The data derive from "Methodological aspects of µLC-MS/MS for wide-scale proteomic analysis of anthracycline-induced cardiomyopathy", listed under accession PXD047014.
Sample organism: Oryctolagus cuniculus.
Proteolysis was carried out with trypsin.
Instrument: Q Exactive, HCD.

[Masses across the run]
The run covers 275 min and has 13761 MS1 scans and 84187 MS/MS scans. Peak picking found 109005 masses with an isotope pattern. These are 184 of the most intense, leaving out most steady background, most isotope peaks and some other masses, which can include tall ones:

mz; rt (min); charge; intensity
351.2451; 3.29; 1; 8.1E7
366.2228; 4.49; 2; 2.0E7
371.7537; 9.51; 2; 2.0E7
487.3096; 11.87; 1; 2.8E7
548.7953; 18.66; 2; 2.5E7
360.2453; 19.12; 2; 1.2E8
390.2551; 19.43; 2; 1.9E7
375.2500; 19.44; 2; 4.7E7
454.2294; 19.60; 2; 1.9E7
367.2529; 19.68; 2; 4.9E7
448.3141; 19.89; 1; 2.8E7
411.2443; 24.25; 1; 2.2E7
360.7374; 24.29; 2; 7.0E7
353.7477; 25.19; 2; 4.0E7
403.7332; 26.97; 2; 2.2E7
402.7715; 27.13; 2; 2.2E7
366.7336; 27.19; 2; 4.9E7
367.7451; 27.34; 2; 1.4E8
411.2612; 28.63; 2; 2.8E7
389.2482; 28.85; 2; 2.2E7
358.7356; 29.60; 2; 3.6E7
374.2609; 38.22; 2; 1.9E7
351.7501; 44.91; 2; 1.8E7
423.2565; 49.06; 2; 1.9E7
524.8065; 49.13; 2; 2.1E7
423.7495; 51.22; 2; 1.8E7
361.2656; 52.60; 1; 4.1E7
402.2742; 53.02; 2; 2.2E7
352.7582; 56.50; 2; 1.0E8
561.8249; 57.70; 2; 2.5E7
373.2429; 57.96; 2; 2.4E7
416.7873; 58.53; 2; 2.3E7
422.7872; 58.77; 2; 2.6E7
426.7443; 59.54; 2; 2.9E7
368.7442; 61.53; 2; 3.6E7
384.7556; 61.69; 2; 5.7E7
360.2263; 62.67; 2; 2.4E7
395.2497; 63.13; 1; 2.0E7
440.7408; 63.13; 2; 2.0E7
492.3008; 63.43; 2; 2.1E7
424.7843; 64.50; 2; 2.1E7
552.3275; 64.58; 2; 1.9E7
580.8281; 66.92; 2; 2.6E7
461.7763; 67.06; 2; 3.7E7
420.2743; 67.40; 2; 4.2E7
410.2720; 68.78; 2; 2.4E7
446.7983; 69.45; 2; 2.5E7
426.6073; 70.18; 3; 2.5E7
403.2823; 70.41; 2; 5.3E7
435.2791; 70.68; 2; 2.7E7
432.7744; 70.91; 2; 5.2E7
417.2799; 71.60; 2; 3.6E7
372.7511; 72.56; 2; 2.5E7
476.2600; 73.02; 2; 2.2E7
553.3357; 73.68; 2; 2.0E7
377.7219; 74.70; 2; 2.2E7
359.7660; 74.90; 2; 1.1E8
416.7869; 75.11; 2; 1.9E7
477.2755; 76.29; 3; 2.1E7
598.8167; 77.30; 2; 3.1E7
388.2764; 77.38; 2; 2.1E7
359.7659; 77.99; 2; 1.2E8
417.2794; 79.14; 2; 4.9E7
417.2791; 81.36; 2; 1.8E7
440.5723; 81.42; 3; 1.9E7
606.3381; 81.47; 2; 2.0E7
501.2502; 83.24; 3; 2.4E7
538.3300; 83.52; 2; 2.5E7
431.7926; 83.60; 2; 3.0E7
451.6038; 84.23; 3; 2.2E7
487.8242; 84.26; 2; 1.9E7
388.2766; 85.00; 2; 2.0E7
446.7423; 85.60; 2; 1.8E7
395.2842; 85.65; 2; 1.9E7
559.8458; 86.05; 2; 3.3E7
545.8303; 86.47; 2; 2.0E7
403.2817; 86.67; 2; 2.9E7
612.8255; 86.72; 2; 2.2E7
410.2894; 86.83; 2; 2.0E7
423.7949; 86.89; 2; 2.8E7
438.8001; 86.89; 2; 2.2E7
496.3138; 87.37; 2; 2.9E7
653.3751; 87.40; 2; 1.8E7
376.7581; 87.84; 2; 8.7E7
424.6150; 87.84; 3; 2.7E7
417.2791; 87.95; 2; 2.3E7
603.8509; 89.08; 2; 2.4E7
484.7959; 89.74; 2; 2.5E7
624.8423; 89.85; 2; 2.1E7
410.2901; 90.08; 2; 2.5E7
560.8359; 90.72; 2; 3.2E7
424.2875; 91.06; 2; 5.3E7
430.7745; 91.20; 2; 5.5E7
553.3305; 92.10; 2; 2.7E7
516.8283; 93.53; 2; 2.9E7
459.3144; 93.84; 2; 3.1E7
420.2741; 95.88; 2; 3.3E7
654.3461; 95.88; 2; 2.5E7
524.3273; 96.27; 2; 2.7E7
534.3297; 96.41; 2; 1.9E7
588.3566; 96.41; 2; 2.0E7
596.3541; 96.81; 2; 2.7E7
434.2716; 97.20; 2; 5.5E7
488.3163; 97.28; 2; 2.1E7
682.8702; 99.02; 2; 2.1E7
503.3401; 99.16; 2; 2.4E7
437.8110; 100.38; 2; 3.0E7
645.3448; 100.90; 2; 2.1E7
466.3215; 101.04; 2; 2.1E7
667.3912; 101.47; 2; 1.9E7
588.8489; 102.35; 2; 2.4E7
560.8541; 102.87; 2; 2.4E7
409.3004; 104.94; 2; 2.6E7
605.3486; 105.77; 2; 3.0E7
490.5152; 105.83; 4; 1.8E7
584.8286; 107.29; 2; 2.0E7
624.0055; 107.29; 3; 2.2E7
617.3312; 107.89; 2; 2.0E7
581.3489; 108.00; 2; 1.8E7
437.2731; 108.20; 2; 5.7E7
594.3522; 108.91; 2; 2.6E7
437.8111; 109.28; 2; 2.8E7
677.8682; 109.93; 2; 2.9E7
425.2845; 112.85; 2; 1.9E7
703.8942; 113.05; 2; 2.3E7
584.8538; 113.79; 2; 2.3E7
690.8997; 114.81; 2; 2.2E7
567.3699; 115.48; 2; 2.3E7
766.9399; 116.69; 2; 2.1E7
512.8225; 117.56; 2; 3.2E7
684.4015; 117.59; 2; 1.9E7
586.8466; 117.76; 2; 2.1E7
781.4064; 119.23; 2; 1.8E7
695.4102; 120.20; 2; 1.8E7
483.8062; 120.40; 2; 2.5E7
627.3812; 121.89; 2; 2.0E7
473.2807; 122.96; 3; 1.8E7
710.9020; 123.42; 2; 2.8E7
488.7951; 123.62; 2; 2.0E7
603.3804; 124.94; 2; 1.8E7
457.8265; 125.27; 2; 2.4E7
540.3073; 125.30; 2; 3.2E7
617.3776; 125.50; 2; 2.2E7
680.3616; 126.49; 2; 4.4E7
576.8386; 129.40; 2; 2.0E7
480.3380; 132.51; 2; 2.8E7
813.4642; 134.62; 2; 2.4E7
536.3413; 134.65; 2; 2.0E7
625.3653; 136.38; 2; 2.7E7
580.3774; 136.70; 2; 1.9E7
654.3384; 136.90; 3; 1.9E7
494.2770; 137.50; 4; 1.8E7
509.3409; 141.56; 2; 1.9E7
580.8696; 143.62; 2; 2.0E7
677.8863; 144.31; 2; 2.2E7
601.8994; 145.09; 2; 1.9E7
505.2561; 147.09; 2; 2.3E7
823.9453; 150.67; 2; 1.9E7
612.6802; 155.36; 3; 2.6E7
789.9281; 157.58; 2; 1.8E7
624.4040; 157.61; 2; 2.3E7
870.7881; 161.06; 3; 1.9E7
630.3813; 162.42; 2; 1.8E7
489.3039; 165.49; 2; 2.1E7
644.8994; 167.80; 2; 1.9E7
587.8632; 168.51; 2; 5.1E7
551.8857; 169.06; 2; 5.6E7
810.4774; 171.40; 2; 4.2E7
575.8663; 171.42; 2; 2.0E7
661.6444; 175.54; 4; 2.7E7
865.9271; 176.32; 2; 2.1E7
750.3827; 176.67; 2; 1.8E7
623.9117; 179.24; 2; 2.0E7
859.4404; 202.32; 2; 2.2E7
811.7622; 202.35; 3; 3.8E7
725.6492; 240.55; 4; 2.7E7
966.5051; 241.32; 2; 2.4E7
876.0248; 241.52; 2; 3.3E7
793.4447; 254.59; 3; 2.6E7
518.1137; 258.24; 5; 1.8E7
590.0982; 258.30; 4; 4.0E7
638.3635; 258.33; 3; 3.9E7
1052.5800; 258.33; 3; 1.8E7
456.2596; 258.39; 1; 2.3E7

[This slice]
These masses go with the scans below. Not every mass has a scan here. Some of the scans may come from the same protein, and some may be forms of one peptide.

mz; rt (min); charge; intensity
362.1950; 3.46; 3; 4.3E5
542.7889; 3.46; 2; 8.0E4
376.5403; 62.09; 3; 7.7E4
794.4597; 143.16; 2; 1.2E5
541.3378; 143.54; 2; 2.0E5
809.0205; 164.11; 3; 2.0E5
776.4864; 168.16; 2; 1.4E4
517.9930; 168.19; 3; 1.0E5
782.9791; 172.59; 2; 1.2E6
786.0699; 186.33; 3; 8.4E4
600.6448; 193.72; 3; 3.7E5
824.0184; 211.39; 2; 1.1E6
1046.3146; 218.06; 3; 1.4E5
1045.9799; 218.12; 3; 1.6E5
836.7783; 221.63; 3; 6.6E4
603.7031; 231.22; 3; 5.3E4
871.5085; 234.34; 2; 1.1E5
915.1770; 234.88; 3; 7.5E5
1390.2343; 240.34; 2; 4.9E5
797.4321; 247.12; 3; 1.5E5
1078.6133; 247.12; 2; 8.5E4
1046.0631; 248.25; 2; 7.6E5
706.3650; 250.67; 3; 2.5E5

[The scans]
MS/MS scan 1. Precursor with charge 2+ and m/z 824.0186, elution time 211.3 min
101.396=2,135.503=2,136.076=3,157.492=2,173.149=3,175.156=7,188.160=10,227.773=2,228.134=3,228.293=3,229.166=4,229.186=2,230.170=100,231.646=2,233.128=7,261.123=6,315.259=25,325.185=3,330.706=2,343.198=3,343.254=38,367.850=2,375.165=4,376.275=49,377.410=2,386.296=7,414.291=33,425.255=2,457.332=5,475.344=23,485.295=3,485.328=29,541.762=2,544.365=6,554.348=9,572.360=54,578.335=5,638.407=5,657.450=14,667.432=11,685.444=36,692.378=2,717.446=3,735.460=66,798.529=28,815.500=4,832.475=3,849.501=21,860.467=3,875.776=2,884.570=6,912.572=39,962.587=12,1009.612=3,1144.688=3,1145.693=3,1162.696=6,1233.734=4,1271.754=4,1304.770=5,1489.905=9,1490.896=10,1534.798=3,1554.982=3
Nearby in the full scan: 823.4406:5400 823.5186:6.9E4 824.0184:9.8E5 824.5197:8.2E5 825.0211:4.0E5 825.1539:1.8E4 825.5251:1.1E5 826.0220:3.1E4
Identified fragments: 230.170 is tag ion; 735.460 is y4+; 572.360 is b4+; 376.275 is y1+; 912.572 is b7+; 343.254 is b1+; 685.444 is b5+; 414.291 is b2+; 485.328 is b3+; 798.529 is b6+; 315.259 is a1+; 475.344 is y2+; 849.501 is y5+; 657.450 is a5+; 962.587 is y6+; 667.432 is b5-H2O+; 554.348 is b4-H2O+; 233.128 is internal PY-CO; 386.296 is a2+; 1162.696 is y8+; 261.123 is internal PY; 884.570 is a7+; 544.365 is a4+; 457.332 is a3+; 1304.770 is y10+; 638.407 is y3+; 1233.734 is y9+; 1271.754 is b10+; 375.165 is internal NPY; 815.500 is precursor-NH3++; 832.475 is y5-NH3+; 343.198 is internal AASI; 717.446 is y4-H2O+; 325.185 is internal LNP; 1145.693 is y8-H2O+ isotope; 228.134 is internal LN; 136.076 is Y immonium; 1144.688 is y8-H2O+; 425.255 is y5++
Peptide matches:
  [TMT6plex]-LAASILNPYVK[TMT6plex]	99%

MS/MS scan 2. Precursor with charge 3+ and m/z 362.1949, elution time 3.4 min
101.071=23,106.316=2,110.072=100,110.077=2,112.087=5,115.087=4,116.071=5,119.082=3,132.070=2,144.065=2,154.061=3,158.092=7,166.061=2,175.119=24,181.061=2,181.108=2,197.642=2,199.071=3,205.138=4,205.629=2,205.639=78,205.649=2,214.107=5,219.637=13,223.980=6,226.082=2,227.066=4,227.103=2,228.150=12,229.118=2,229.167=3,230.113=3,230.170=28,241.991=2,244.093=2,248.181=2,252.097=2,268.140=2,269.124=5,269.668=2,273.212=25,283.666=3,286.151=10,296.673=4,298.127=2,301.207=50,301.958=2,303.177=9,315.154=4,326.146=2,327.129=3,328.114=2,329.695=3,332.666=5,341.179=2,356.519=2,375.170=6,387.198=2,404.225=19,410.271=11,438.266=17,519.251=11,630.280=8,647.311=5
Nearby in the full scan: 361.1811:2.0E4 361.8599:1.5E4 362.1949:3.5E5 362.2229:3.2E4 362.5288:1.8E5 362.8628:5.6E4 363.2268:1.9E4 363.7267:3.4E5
Identified fragments: 110.072 is H immonium; 301.207 is b1+; 230.170 is tag ion; 273.212 is a1+; 175.119 is y1+; 101.071 is Q immonium; 404.225 is y3+; 438.266 is b2+; 219.637 is b2++; 519.251 is y4+; 410.271 is a2+; 286.151 is y2-NH3+; 303.177 is y2+; 630.280 is y5-NH3+; 158.092 is y1-NH3+; 647.311 is y5+; 112.087 is R-NH3 immonium; 332.666 is b4-NH3++; 315.154 is y5-H2O++; 283.666 is b3++; 230.113 is internal TQ; 387.198 is y3-NH3+; 244.093 is internal QD; 356.519 is precursor-NH3+++; 341.179 is b4++
Peptide matches:
  [TMT6plex]-AHQDTQR	99%

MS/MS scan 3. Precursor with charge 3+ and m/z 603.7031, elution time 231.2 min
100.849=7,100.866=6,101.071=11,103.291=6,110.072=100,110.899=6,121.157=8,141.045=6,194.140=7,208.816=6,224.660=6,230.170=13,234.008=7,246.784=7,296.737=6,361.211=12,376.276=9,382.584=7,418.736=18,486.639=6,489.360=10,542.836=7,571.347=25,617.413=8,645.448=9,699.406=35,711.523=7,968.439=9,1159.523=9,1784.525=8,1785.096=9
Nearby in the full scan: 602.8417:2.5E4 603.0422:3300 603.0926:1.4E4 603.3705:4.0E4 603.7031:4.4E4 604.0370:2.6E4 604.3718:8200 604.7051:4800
Identified fragments: 110.072 is H immonium; 699.406 is b4+; 571.347 is b3+; 418.736 is b5++; 230.170 is tag ion; 361.211 is b1+; 101.071 is Q immonium; 489.360 is y2+; 376.276 is y1+; 617.413 is y3+
Peptide matches:
  [TMT6plex]-MPLQHLLEQIK[TMT6plex] with an M+1 precursor	99%

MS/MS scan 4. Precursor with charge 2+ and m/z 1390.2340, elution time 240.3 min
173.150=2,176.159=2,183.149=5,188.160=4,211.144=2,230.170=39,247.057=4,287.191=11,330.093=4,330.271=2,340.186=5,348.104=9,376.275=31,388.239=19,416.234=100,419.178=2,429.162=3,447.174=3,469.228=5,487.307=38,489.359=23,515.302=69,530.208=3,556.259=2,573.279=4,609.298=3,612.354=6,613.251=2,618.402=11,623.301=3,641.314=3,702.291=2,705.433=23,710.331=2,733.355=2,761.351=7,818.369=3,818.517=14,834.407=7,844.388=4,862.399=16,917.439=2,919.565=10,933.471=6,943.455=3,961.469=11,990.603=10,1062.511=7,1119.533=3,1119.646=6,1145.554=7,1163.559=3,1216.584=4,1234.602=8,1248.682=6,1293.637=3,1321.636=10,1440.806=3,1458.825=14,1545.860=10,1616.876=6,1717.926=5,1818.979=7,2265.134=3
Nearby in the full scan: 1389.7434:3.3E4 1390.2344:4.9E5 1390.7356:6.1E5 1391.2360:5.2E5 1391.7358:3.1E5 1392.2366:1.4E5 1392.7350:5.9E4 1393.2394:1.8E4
Identified fragments: 416.234 is b2+; 515.302 is b3+; 230.170 is tag ion; 487.307 is a3+; 376.275 is y1+; 705.433 is y4+; 489.359 is y2+; 388.239 is a2+; 862.399 is b6+; 1458.825 is y11+; 818.517 is y5+; 961.469 is b7+; 618.402 is y3+; 287.191 is b1+; 1321.636 is b11+; 990.603 is y7+; 1545.860 is y12+; 919.565 is y6+; 348.104 is internal PC[Methylthio]T; 1234.602 is b10+; 1062.511 is b8+; 834.407 is a6+; 1818.979 is y15+; 1145.554 is b9-H2O+; 761.351 is b5+; 1248.682 is y9+; 933.471 is a7+; 612.354 is b4+; 1119.646 is y8+; 469.228 is internal PLEE; 340.186 is internal PLE; 1717.926 is y14+; 183.149 is internal PL-CO; 247.057 is internal PC[Methylthio]; 844.388 is b6-H2O+; 1216.584 is b10-H2O+; 330.093 is internal PC[Methylthio]T-H2O; 447.174 is internal VPC[Methylthio]T; 1163.559 is b9+; 943.455 is b7-H2O+; 2265.134 is y19+; 1293.637 is a11+; 1440.806 is y11-H2O+; 641.314 is internal PLEEAT; 733.355 is a5+; 211.144 is internal PL
Peptide matches:
  [TMT6plex]-GEVPC[Methylthio]TVTTASPLEEATLSELK[TMT6plex]	99%

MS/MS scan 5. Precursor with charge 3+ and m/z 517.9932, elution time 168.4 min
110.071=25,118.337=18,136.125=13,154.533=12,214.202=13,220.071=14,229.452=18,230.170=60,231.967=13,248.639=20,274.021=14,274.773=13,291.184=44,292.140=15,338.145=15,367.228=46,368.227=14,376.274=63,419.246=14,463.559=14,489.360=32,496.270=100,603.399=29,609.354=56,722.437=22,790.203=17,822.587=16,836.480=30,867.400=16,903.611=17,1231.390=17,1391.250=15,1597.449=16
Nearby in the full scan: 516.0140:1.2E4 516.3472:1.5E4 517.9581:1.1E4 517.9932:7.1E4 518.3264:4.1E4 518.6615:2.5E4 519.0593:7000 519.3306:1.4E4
Identified fragments: 496.270 is b2+; 376.274 is y1+; 230.170 is tag ion; 609.354 is b3+; 367.228 is b1+; 489.360 is y2+; 836.480 is b5+; 603.399 is y3+; 110.071 is H immonium; 722.437 is b4+; 248.639 is b2++
Peptide matches:
  [TMT6plex]-HEIININLK[TMT6plex]	99%

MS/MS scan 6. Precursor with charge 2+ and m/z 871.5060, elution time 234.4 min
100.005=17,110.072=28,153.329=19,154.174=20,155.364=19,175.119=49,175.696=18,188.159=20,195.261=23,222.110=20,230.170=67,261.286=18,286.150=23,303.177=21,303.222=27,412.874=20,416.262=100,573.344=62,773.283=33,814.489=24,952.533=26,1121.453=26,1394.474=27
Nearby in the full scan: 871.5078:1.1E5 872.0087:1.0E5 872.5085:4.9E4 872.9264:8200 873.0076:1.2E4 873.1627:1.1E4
Identified fragments: 416.262 is y3+; 230.170 is tag ion; 573.344 is b3+; 175.119 is y1+; 303.222 is a1+; 814.489 is b5+; 286.150 is y2-NH3+; 303.177 is y2+
Peptide matches:
  [TMT6plex]-TLELQGLLNDLQR	90%

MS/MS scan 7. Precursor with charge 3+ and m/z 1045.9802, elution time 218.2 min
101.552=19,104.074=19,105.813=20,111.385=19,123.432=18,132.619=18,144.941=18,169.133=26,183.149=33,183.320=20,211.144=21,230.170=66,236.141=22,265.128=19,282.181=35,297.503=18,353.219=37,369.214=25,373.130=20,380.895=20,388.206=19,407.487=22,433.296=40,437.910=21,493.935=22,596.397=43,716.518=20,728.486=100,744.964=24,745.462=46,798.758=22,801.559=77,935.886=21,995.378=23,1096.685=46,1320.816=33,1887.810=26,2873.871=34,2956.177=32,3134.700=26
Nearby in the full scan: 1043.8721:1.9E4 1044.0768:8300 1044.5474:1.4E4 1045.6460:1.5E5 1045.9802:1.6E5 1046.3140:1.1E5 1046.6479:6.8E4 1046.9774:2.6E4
Identified fragments: 728.486 is y5+; 801.559 is b3+; 230.170 is tag ion; 745.462 is b10++ isotope; 1096.685 is y9+; 596.397 is b7++; 433.296 is y2+; 353.219 is internal PIAA; 282.181 is internal PIA; 1320.816 is b8+; 369.214 is internal APVT; 744.964 is b10++
Peptide matches:
  [TMT6plex]-TIK[TMT6plex]PPPVEPAPTPIAAPVTAPVVGK[TMT6plex] with an M+1 precursor	90%

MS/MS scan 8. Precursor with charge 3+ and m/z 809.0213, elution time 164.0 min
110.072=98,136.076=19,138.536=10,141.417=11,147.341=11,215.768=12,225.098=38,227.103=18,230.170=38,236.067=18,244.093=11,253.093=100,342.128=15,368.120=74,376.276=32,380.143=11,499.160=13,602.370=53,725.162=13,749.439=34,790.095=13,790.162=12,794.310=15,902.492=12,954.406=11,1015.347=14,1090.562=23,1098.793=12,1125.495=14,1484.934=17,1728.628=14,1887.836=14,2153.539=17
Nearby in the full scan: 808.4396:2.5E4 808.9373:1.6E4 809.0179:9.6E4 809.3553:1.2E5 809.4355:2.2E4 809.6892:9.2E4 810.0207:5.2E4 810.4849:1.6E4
Identified fragments: 253.093 is b2+; 110.072 is H immonium; 368.120 is b3+; 602.370 is y3+; 225.098 is a2+; 230.170 is tag ion; 749.439 is y4+; 376.276 is y1+; 1090.562 is y7+; 136.076 is Y immonium; 227.103 is internal PE; 342.128 is internal PED; 499.160 is b4+
Peptide matches:
  DHDMFGYMNSHPEDFPEK[TMT6plex]	90%

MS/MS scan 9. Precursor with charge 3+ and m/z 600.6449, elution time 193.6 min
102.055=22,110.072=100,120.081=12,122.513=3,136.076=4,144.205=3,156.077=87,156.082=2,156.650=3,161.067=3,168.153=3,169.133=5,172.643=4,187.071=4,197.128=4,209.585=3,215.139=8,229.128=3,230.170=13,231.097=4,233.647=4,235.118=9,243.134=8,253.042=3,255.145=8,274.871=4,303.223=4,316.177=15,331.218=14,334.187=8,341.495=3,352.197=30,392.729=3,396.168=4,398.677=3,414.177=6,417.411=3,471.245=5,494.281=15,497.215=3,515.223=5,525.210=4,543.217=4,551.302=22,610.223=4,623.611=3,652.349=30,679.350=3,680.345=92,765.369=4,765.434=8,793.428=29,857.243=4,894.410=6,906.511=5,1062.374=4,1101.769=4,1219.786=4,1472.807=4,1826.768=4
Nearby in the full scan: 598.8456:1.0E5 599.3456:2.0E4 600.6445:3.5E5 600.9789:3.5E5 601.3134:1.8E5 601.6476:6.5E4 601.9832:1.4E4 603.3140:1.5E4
Identified fragments: 110.072 is H immonium; 680.345 is b4+; 156.077 is y1+; 652.349 is a4+; 352.197 is y3+; 793.428 is b5+; 551.302 is b3+; 102.055 is E immonium; 494.281 is b2+; 331.218 is b1+; 230.170 is tag ion; 120.081 is F immonium; 235.118 is internal HP; 765.434 is a5+; 215.139 is internal EI-CO; 255.145 is y2+; 243.134 is internal EI; 334.187 is y3-H2O+; 894.410 is y7+; 414.177 is internal EFH; 471.245 is y4-H2O+; 906.511 is b6+; 169.133 is internal PV-CO; 396.168 is internal EFH-H2O; 765.369 is y6+; 543.217 is internal EEFH; 187.071 is internal GE; 197.128 is internal PV; 303.223 is a1+; 136.076 is Y immonium
Peptide matches:
  [TMT6plex]-TYGEILEEFHPVH	99%

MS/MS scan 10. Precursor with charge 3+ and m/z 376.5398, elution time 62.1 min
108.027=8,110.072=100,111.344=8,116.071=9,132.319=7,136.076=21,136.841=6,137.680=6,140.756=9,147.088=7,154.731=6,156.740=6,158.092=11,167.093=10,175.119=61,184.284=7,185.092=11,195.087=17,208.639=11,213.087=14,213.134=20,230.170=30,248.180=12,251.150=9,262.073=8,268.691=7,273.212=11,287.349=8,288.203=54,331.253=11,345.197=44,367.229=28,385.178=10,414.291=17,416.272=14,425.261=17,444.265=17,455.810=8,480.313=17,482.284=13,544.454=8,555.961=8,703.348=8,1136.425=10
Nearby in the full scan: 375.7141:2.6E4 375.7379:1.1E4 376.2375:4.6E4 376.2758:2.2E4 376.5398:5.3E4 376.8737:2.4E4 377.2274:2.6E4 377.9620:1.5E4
Identified fragments: 110.072 is H immonium; 175.119 is y1+; 288.203 is y2+; 345.197 is b1+; 230.170 is tag ion; 213.134 is y3++; 195.087 is internal GH; 425.261 is y3+; 444.265 is b2+; 416.272 is a2+; 482.284 is y4+; 158.092 is y1-NH3+; 167.093 is internal GH-CO; 251.150 is internal HL; 703.348 is b5+
Peptide matches:
  [TMT6plex]-DVSDGHLR	90%

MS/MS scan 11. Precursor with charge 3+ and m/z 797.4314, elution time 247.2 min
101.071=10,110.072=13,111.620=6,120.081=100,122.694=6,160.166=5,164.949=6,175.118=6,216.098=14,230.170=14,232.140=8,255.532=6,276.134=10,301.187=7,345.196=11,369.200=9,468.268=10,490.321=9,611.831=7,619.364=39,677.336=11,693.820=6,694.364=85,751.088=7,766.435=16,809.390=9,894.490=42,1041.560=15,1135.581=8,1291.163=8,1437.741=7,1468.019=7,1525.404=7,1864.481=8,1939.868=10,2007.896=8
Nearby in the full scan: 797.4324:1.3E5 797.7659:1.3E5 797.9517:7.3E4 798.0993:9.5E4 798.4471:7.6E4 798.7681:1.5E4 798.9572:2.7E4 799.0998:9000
Identified fragments: 120.081 is F immonium; 694.364 is y6+; 894.490 is b5+; 619.364 is b3+; 766.435 is b4+; 1041.560 is b6+; 216.098 is internal TGG; 230.170 is tag ion; 110.072 is H immonium; 677.336 is y6-NH3+; 101.071 is Q immonium; 468.268 is y4+; 276.134 is internal FQ; 490.321 is b2+; 369.200 is y3+; 809.390 is y7+; 1135.581 is y11+; 232.140 is y2+; 175.118 is y1+
Peptide matches:
  [TMT6plex]-FLEFQFLTGGLVDPEVHGR	99%

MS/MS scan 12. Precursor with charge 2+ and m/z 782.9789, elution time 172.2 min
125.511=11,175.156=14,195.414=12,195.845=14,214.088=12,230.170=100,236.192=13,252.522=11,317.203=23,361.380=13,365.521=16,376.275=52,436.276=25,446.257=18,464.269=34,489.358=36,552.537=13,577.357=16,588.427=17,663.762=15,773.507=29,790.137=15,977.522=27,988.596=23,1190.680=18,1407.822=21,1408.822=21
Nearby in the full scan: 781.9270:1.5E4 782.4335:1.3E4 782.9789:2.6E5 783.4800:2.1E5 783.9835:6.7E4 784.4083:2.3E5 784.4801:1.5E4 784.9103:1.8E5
Identified fragments: 230.170 is tag ion; 376.275 is y1+; 489.358 is y2+; 464.269 is b2+; 773.507 is y5+; 977.522 is b7+; 436.276 is a2+; 317.203 is b1+; 988.596 is y7+; 446.257 is b2-H2O+; 588.427 is y3+; 577.357 is b3+
Peptide matches:
  [TMT6plex]-SFLSQGQVLK[TMT6plex]	99%

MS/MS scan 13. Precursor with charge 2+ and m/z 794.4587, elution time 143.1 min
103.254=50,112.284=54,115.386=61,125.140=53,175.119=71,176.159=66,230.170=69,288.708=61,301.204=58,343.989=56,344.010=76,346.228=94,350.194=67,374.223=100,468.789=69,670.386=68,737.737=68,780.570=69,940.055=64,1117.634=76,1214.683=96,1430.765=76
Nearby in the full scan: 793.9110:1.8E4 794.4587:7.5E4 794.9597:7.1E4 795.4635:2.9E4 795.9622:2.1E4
Identified fragments: 374.223 is b2+; 1214.683 is y12+; 346.228 is a2+; 1117.634 is y11+; 175.119 is y1+; 230.170 is tag ion; 670.386 is y6+
Peptide matches:
  [TMT6plex]-GSPPPGPVPEGVIR	90%

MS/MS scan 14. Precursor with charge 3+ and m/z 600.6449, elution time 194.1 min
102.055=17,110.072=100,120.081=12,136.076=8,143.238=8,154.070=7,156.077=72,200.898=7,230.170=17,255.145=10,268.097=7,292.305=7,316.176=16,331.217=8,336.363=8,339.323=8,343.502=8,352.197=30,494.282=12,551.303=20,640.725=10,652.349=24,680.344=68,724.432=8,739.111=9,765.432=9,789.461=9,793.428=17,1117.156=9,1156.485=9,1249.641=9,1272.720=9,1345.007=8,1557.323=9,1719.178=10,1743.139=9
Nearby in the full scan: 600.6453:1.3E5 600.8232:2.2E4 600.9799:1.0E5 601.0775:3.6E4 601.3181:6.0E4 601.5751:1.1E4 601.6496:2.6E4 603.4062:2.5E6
The same precursor as scan 9 and at about the same time. Shared peaks include scan 9's b1+, b2+, b3+, b4+, b5+, y1+, y2+ and y3+.
Identified fragments: 110.072 is H immonium; 156.077 is y1+; 680.344 is b4+; 352.197 is y3+; 652.349 is a4+; 551.303 is b3+; 230.170 is tag ion; 793.428 is b5+; 102.055 is E immonium; 494.282 is b2+; 120.081 is F immonium; 255.145 is y2+; 765.432 is a5+; 331.217 is b1+; 136.076 is Y immonium
Peptide matches:
  [TMT6plex]-TYGEILEEFHPVH	99%

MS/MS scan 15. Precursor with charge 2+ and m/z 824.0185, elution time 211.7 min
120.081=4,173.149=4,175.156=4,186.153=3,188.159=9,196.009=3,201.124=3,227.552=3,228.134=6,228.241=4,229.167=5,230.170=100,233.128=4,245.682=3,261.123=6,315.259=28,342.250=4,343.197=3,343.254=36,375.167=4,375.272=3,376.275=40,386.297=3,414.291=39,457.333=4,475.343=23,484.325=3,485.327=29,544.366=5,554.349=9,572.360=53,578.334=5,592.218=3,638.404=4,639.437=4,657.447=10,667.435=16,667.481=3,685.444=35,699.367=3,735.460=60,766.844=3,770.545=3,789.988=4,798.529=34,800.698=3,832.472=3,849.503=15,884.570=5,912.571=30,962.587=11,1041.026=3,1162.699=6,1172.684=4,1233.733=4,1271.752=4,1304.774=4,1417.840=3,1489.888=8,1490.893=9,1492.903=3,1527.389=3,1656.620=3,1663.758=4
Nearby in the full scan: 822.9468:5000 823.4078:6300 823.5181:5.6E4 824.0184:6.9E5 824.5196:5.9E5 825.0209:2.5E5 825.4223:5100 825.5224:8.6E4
The same precursor as scan 1 and at about the same time. Recurring here: scan 1's y2+, y3+, y4+, y5+, y6+, y8+, y9+ and y10+.
Identified fragments: 230.170 is tag ion; 735.460 is y4+; 572.360 is b4+; 376.275 is y1+; 414.291 is b2+; 343.254 is b1+; 685.444 is b5+; 798.529 is b6+; 912.571 is b7+; 485.327 is b3+; 315.259 is a1+; 475.343 is y2+; 667.435 is b5-H2O+; 849.503 is y5+; 962.587 is y6+; 657.447 is a5+; 554.349 is b4-H2O+; 261.123 is internal PY; 1162.699 is y8+; 228.134 is internal LN; 544.366 is a4+; 884.570 is a7+; 1233.733 is y9+; 1271.752 is b10+; 233.128 is internal PY-CO; 457.333 is a3+; 638.404 is y3+; 375.167 is internal NPY; 1304.774 is y10+; 1172.684 is b9+; 386.297 is a2+; 343.197 is internal AASI; 201.124 is internal SI; 832.472 is y5-NH3+
Peptide matches:
  [TMT6plex]-LAASILNPYVK[TMT6plex]	99%

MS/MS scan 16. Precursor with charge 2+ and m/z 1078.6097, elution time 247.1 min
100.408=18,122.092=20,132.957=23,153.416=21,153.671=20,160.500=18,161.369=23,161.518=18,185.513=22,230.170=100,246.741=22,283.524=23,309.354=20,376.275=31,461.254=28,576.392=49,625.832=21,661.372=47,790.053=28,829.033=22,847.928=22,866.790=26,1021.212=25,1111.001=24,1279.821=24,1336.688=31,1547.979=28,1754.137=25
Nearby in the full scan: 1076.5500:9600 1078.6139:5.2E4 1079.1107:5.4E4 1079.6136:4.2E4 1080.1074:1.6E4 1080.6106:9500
Identified fragments: 230.170 is tag ion; 576.392 is y3+; 661.372 is b5+; 1336.688 is b11+; 376.275 is y1+; 461.254 is b3+
Peptide matches:
  [TMT6plex]-SGSLSLTQFADMISLK[TMT6plex]	90%

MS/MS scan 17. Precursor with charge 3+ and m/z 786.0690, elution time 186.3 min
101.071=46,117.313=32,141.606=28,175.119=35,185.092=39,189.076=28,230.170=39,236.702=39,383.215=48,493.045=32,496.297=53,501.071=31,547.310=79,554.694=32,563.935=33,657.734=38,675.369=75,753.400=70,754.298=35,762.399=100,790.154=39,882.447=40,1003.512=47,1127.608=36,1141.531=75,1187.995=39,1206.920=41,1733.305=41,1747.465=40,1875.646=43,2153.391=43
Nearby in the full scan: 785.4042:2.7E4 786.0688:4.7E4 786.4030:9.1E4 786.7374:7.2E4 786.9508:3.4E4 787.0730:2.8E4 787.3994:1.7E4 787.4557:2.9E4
Identified fragments: 762.399 is b5+; 547.310 is b3+; 1141.531 is y10+; 675.369 is b4+; 753.400 is y7+; 496.297 is y4+; 383.215 is y3+; 1003.512 is b8+; 101.071 is Q immonium; 882.447 is y8+; 185.092 is internal SP; 230.170 is tag ion; 175.119 is y1+
Peptide matches:
  [TMT6plex]-SMVQSPSGVIMQEAADIHAR	99%

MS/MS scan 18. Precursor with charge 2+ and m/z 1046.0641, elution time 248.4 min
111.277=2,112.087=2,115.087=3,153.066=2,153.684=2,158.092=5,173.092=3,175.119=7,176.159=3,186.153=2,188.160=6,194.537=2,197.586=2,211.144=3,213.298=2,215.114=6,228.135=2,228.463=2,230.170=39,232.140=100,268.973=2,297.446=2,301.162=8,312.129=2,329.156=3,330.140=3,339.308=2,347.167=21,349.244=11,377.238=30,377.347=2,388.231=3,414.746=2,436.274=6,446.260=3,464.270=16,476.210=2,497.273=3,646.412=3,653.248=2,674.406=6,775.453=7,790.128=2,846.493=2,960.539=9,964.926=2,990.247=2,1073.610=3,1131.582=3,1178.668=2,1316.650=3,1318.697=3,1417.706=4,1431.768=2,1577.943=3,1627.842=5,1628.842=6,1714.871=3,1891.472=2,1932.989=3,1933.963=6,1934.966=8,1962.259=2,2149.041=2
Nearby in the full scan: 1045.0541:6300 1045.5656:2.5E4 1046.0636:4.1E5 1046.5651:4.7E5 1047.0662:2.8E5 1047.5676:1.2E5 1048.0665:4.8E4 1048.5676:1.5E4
Identified fragments: 232.140 is y2+; 230.170 is tag ion; 377.238 is b1+; 347.167 is y3+; 464.270 is b2+; 349.244 is a1+; 960.539 is b7+; 175.119 is y1+; 775.453 is b5+; 1628.842 is y15+ isotope; 674.406 is b4+; 436.274 is a2+; 215.114 is y2-NH3+; 1627.842 is y15+; 158.092 is y1-NH3+; 1417.706 is y13+; 329.156 is y3-H2O+; 1714.871 is y16+; 646.412 is a4+; 1131.582 is y10+; 1316.650 is y12+; 1073.610 is b8+; 446.260 is b2-H2O+; 211.144 is internal PL; 330.140 is y3-NH3+; 173.092 is internal TA; 497.273 is internal PLTAN; 1318.697 is b10+; 846.493 is b6+; 112.087 is R-NH3 immonium; 476.210 is y4+; 228.135 is internal NL
Peptide matches:
  [TMT6plex]-FSPLTANLMNLLAEN[Deamidated]GR	99%

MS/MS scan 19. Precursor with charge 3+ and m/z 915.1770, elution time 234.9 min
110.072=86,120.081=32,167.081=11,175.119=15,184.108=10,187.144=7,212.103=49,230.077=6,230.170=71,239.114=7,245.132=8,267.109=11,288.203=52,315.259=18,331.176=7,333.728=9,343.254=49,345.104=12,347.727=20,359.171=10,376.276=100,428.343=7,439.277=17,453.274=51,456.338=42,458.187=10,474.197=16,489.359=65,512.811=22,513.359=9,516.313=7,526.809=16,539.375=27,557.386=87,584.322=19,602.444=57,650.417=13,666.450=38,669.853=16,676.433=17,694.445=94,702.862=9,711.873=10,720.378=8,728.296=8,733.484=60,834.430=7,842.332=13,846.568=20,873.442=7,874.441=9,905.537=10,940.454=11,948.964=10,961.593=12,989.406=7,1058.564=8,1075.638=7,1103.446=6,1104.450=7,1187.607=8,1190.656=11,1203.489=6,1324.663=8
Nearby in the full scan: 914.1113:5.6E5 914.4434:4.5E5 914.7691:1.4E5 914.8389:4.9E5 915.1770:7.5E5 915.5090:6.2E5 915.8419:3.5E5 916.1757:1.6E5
Identified fragments: none made
Peptide matches: none found

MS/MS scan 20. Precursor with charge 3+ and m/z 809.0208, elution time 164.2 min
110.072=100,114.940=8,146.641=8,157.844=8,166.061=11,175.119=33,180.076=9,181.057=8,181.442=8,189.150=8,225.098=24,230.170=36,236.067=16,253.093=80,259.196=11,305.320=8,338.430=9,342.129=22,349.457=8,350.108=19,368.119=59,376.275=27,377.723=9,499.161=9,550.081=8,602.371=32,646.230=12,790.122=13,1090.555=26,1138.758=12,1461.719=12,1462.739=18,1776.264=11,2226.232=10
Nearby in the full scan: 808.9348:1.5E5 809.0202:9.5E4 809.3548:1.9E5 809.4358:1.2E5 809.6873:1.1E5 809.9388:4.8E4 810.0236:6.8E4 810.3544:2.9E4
The same precursor as scan 8 and at about the same time. Recurring here: scan 8's b2+, b3+, b4+, y1+, y3+ and y7+.
Identified fragments: 110.072 is H immonium; 253.093 is b2+; 368.119 is b3+; 230.170 is tag ion; 602.371 is y3+; 376.275 is y1+; 1090.555 is y7+; 225.098 is a2+; 342.129 is internal PED; 350.108 is b3-H2O+; 646.230 is b5+; 499.161 is b4+
Peptide matches:
  DHDMFGYMNSHPEDFPEK[TMT6plex]	90%

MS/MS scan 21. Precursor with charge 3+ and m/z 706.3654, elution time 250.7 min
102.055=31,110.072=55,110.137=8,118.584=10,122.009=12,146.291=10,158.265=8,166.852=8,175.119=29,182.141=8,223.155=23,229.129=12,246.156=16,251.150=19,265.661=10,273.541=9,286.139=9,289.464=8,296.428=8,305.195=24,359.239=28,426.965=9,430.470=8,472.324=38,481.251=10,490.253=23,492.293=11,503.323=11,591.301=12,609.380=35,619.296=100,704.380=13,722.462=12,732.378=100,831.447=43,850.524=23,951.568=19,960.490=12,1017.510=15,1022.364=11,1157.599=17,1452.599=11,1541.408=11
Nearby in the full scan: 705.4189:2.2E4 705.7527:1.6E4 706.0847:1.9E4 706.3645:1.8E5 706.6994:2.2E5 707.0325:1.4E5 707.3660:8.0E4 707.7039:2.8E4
Identified fragments: 619.296 is b3+; 732.378 is b4+; 110.072 is H immonium; 831.447 is b5+; 472.324 is y4+; 609.380 is y5+; 102.055 is E immonium; 175.119 is y1+; 359.239 is y3+; 305.195 is y5++; 490.253 is b2+; 223.155 is internal LH-CO; 850.524 is y8+; 951.568 is y9+; 251.150 is internal LH; 1157.599 is y11+; 246.156 is y2+; 1017.510 is b7+; 704.380 is a4+; 960.490 is b6+; 229.129 is y2-NH3+; 591.301 is a3+; 722.462 is y6+; 286.139 is internal VEG
Peptide matches:
  [TMT6plex]-MEEIVEGC[Methylthio]TGALHILAR	99%

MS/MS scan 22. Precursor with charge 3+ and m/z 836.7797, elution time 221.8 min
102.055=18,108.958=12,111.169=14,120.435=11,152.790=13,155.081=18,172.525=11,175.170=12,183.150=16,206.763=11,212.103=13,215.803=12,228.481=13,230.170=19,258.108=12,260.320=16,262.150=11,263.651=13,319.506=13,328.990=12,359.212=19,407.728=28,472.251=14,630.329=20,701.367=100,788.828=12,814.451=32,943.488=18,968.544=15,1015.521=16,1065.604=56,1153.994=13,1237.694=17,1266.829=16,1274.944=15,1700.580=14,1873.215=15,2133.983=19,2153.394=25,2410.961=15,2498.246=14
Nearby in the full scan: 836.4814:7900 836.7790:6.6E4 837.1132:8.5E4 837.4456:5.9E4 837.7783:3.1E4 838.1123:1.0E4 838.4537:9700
Identified fragments: 701.367 is b5+; 1065.604 is y9+; 814.451 is b6+; 630.329 is b4+; 359.212 is b1+; 230.170 is tag ion; 102.055 is E immonium; 943.488 is b7+; 1237.694 is y11+; 968.544 is y8+; 258.108 is internal AEG; 262.150 is y2+
Peptide matches:
  [TMT6plex]-EAAEAIEAEGATAPLTELLHSR	90%

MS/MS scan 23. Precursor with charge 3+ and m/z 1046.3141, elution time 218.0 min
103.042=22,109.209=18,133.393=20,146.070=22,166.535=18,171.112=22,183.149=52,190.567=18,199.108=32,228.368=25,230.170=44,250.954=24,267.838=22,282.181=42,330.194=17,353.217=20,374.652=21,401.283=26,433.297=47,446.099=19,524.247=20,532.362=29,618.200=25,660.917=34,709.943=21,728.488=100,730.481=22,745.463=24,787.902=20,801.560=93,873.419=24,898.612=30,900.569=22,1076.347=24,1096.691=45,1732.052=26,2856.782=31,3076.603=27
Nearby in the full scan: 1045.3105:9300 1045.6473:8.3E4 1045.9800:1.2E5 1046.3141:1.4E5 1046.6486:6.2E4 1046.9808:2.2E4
Identified fragments: 728.488 is y5+; 801.560 is b3+; 433.297 is y2+; 1096.691 is y9+; 230.170 is tag ion; 282.181 is internal PIA; 660.917 is b8++; 898.612 is b4+; 532.362 is y3+; 401.283 is b3++; 900.569 is y7+; 353.217 is internal PIAA
Peptide matches:
  [TMT6plex]-TIK[TMT6plex]PPPVEPAPTPIAAPVTAPVVGK[TMT6plex] with an M+2 precursor	90%

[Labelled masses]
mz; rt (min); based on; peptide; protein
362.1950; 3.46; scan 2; [TMT6plex]-AHQDTQR; CTNNB1
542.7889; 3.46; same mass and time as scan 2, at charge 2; [TMT6plex]-AHQDTQR; CTNNB1
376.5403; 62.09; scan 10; [TMT6plex]-DVSDGHLR; DSP
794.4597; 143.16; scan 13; [TMT6plex]-GSPPPGPVPEGVIR; GSTO1
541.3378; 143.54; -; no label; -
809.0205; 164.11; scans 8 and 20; DHDMFGYMNSHPEDFPEK[TMT6plex]; ALG8
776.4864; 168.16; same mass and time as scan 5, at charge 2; [TMT6plex]-HEIININLK[TMT6plex]; GSTO1
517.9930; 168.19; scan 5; [TMT6plex]-HEIININLK[TMT6plex]; GSTO1
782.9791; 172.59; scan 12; [TMT6plex]-SFLSQGQVLK[TMT6plex]; ATP5PO
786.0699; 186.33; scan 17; [TMT6plex]-SMVQSPSGVIMQEAADIHAR; DSP
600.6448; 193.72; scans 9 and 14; [TMT6plex]-TYGEILEEFHPVH; ALG8
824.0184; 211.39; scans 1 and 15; [TMT6plex]-LAASILNPYVK[TMT6plex]; ATP5PO
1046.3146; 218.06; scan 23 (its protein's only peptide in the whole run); [TMT6plex]-TIK[TMT6plex]PPPVEPAPTPIAAPVTAPVVGK[TMT6plex] with an M+2 precursor; Titin (O97770) (rests on one peptide)
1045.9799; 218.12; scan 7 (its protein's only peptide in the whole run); [TMT6plex]-TIK[TMT6plex]PPPVEPAPTPIAAPVTAPVVGK[TMT6plex] with an M+1 precursor; Titin (O97770) (rests on one peptide)
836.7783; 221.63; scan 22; [TMT6plex]-EAAEAIEAEGATAPLTELLHSR; CTNNB1
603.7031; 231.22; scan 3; [TMT6plex]-MPLQHLLEQIK[TMT6plex] with an M+1 precursor; DSP
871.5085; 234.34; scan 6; [TMT6plex]-TLELQGLLNDLQR; DSP
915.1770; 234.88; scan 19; no label; -
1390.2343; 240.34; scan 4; [TMT6plex]-GEVPC[Methylthio]TVTTASPLEEATLSELK[TMT6plex]; ATP5PO
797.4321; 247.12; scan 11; [TMT6plex]-FLEFQFLTGGLVDPEVHGR; DSP
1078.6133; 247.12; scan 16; [TMT6plex]-SGSLSLTQFADMISLK[TMT6plex]; DSP
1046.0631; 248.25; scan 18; [TMT6plex]-FSPLTANLMNLLAEN[Deamidated]GR; ATP5PO
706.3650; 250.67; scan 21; [TMT6plex]-MEEIVEGC[Methylthio]TGALHILAR; CTNNB1

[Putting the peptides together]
- Scans 1, 4, 12, 15 and 18: 4 peptides of ATP synthase peripheral stalk subunit OSCP, mitochondrial (ATP5PO, A0A5F9C153). These scans cover residues 74-84, 101-117, 137-158 and 163-172 of its 234 residues.
- Scans 2, 21 and 22: 3 peptides of Catenin beta 1 (CTNNB1, A0A5F9CQS0). These scans cover residues 543-549, 566-582 and 626-647 of its 720 residues.
- Scans 3, 6, 10, 11, 16 and 17: 6 peptides of Desmoplakin (DSP, G1T4V7). These scans cover residues 348-358, 922-941, 1577-1584, 1702-1714, 2488-2503 and 2665-2683 of its 2814 residues.
- Scans 5 and 13: 2 peptides of Glutathione S-transferase omega (GSTO1, A0A5F9DQL3). These scans cover residues 54-67 and 91-99 of its 283 residues.
- Scans 8, 9, 14 and 20: 2 peptides of NADH dehydrogenase [ubiquinone] 1 subunit C2 (ALG8, G1SEF1). These scans cover residues 87-104 and 108-120 of its 120 residues.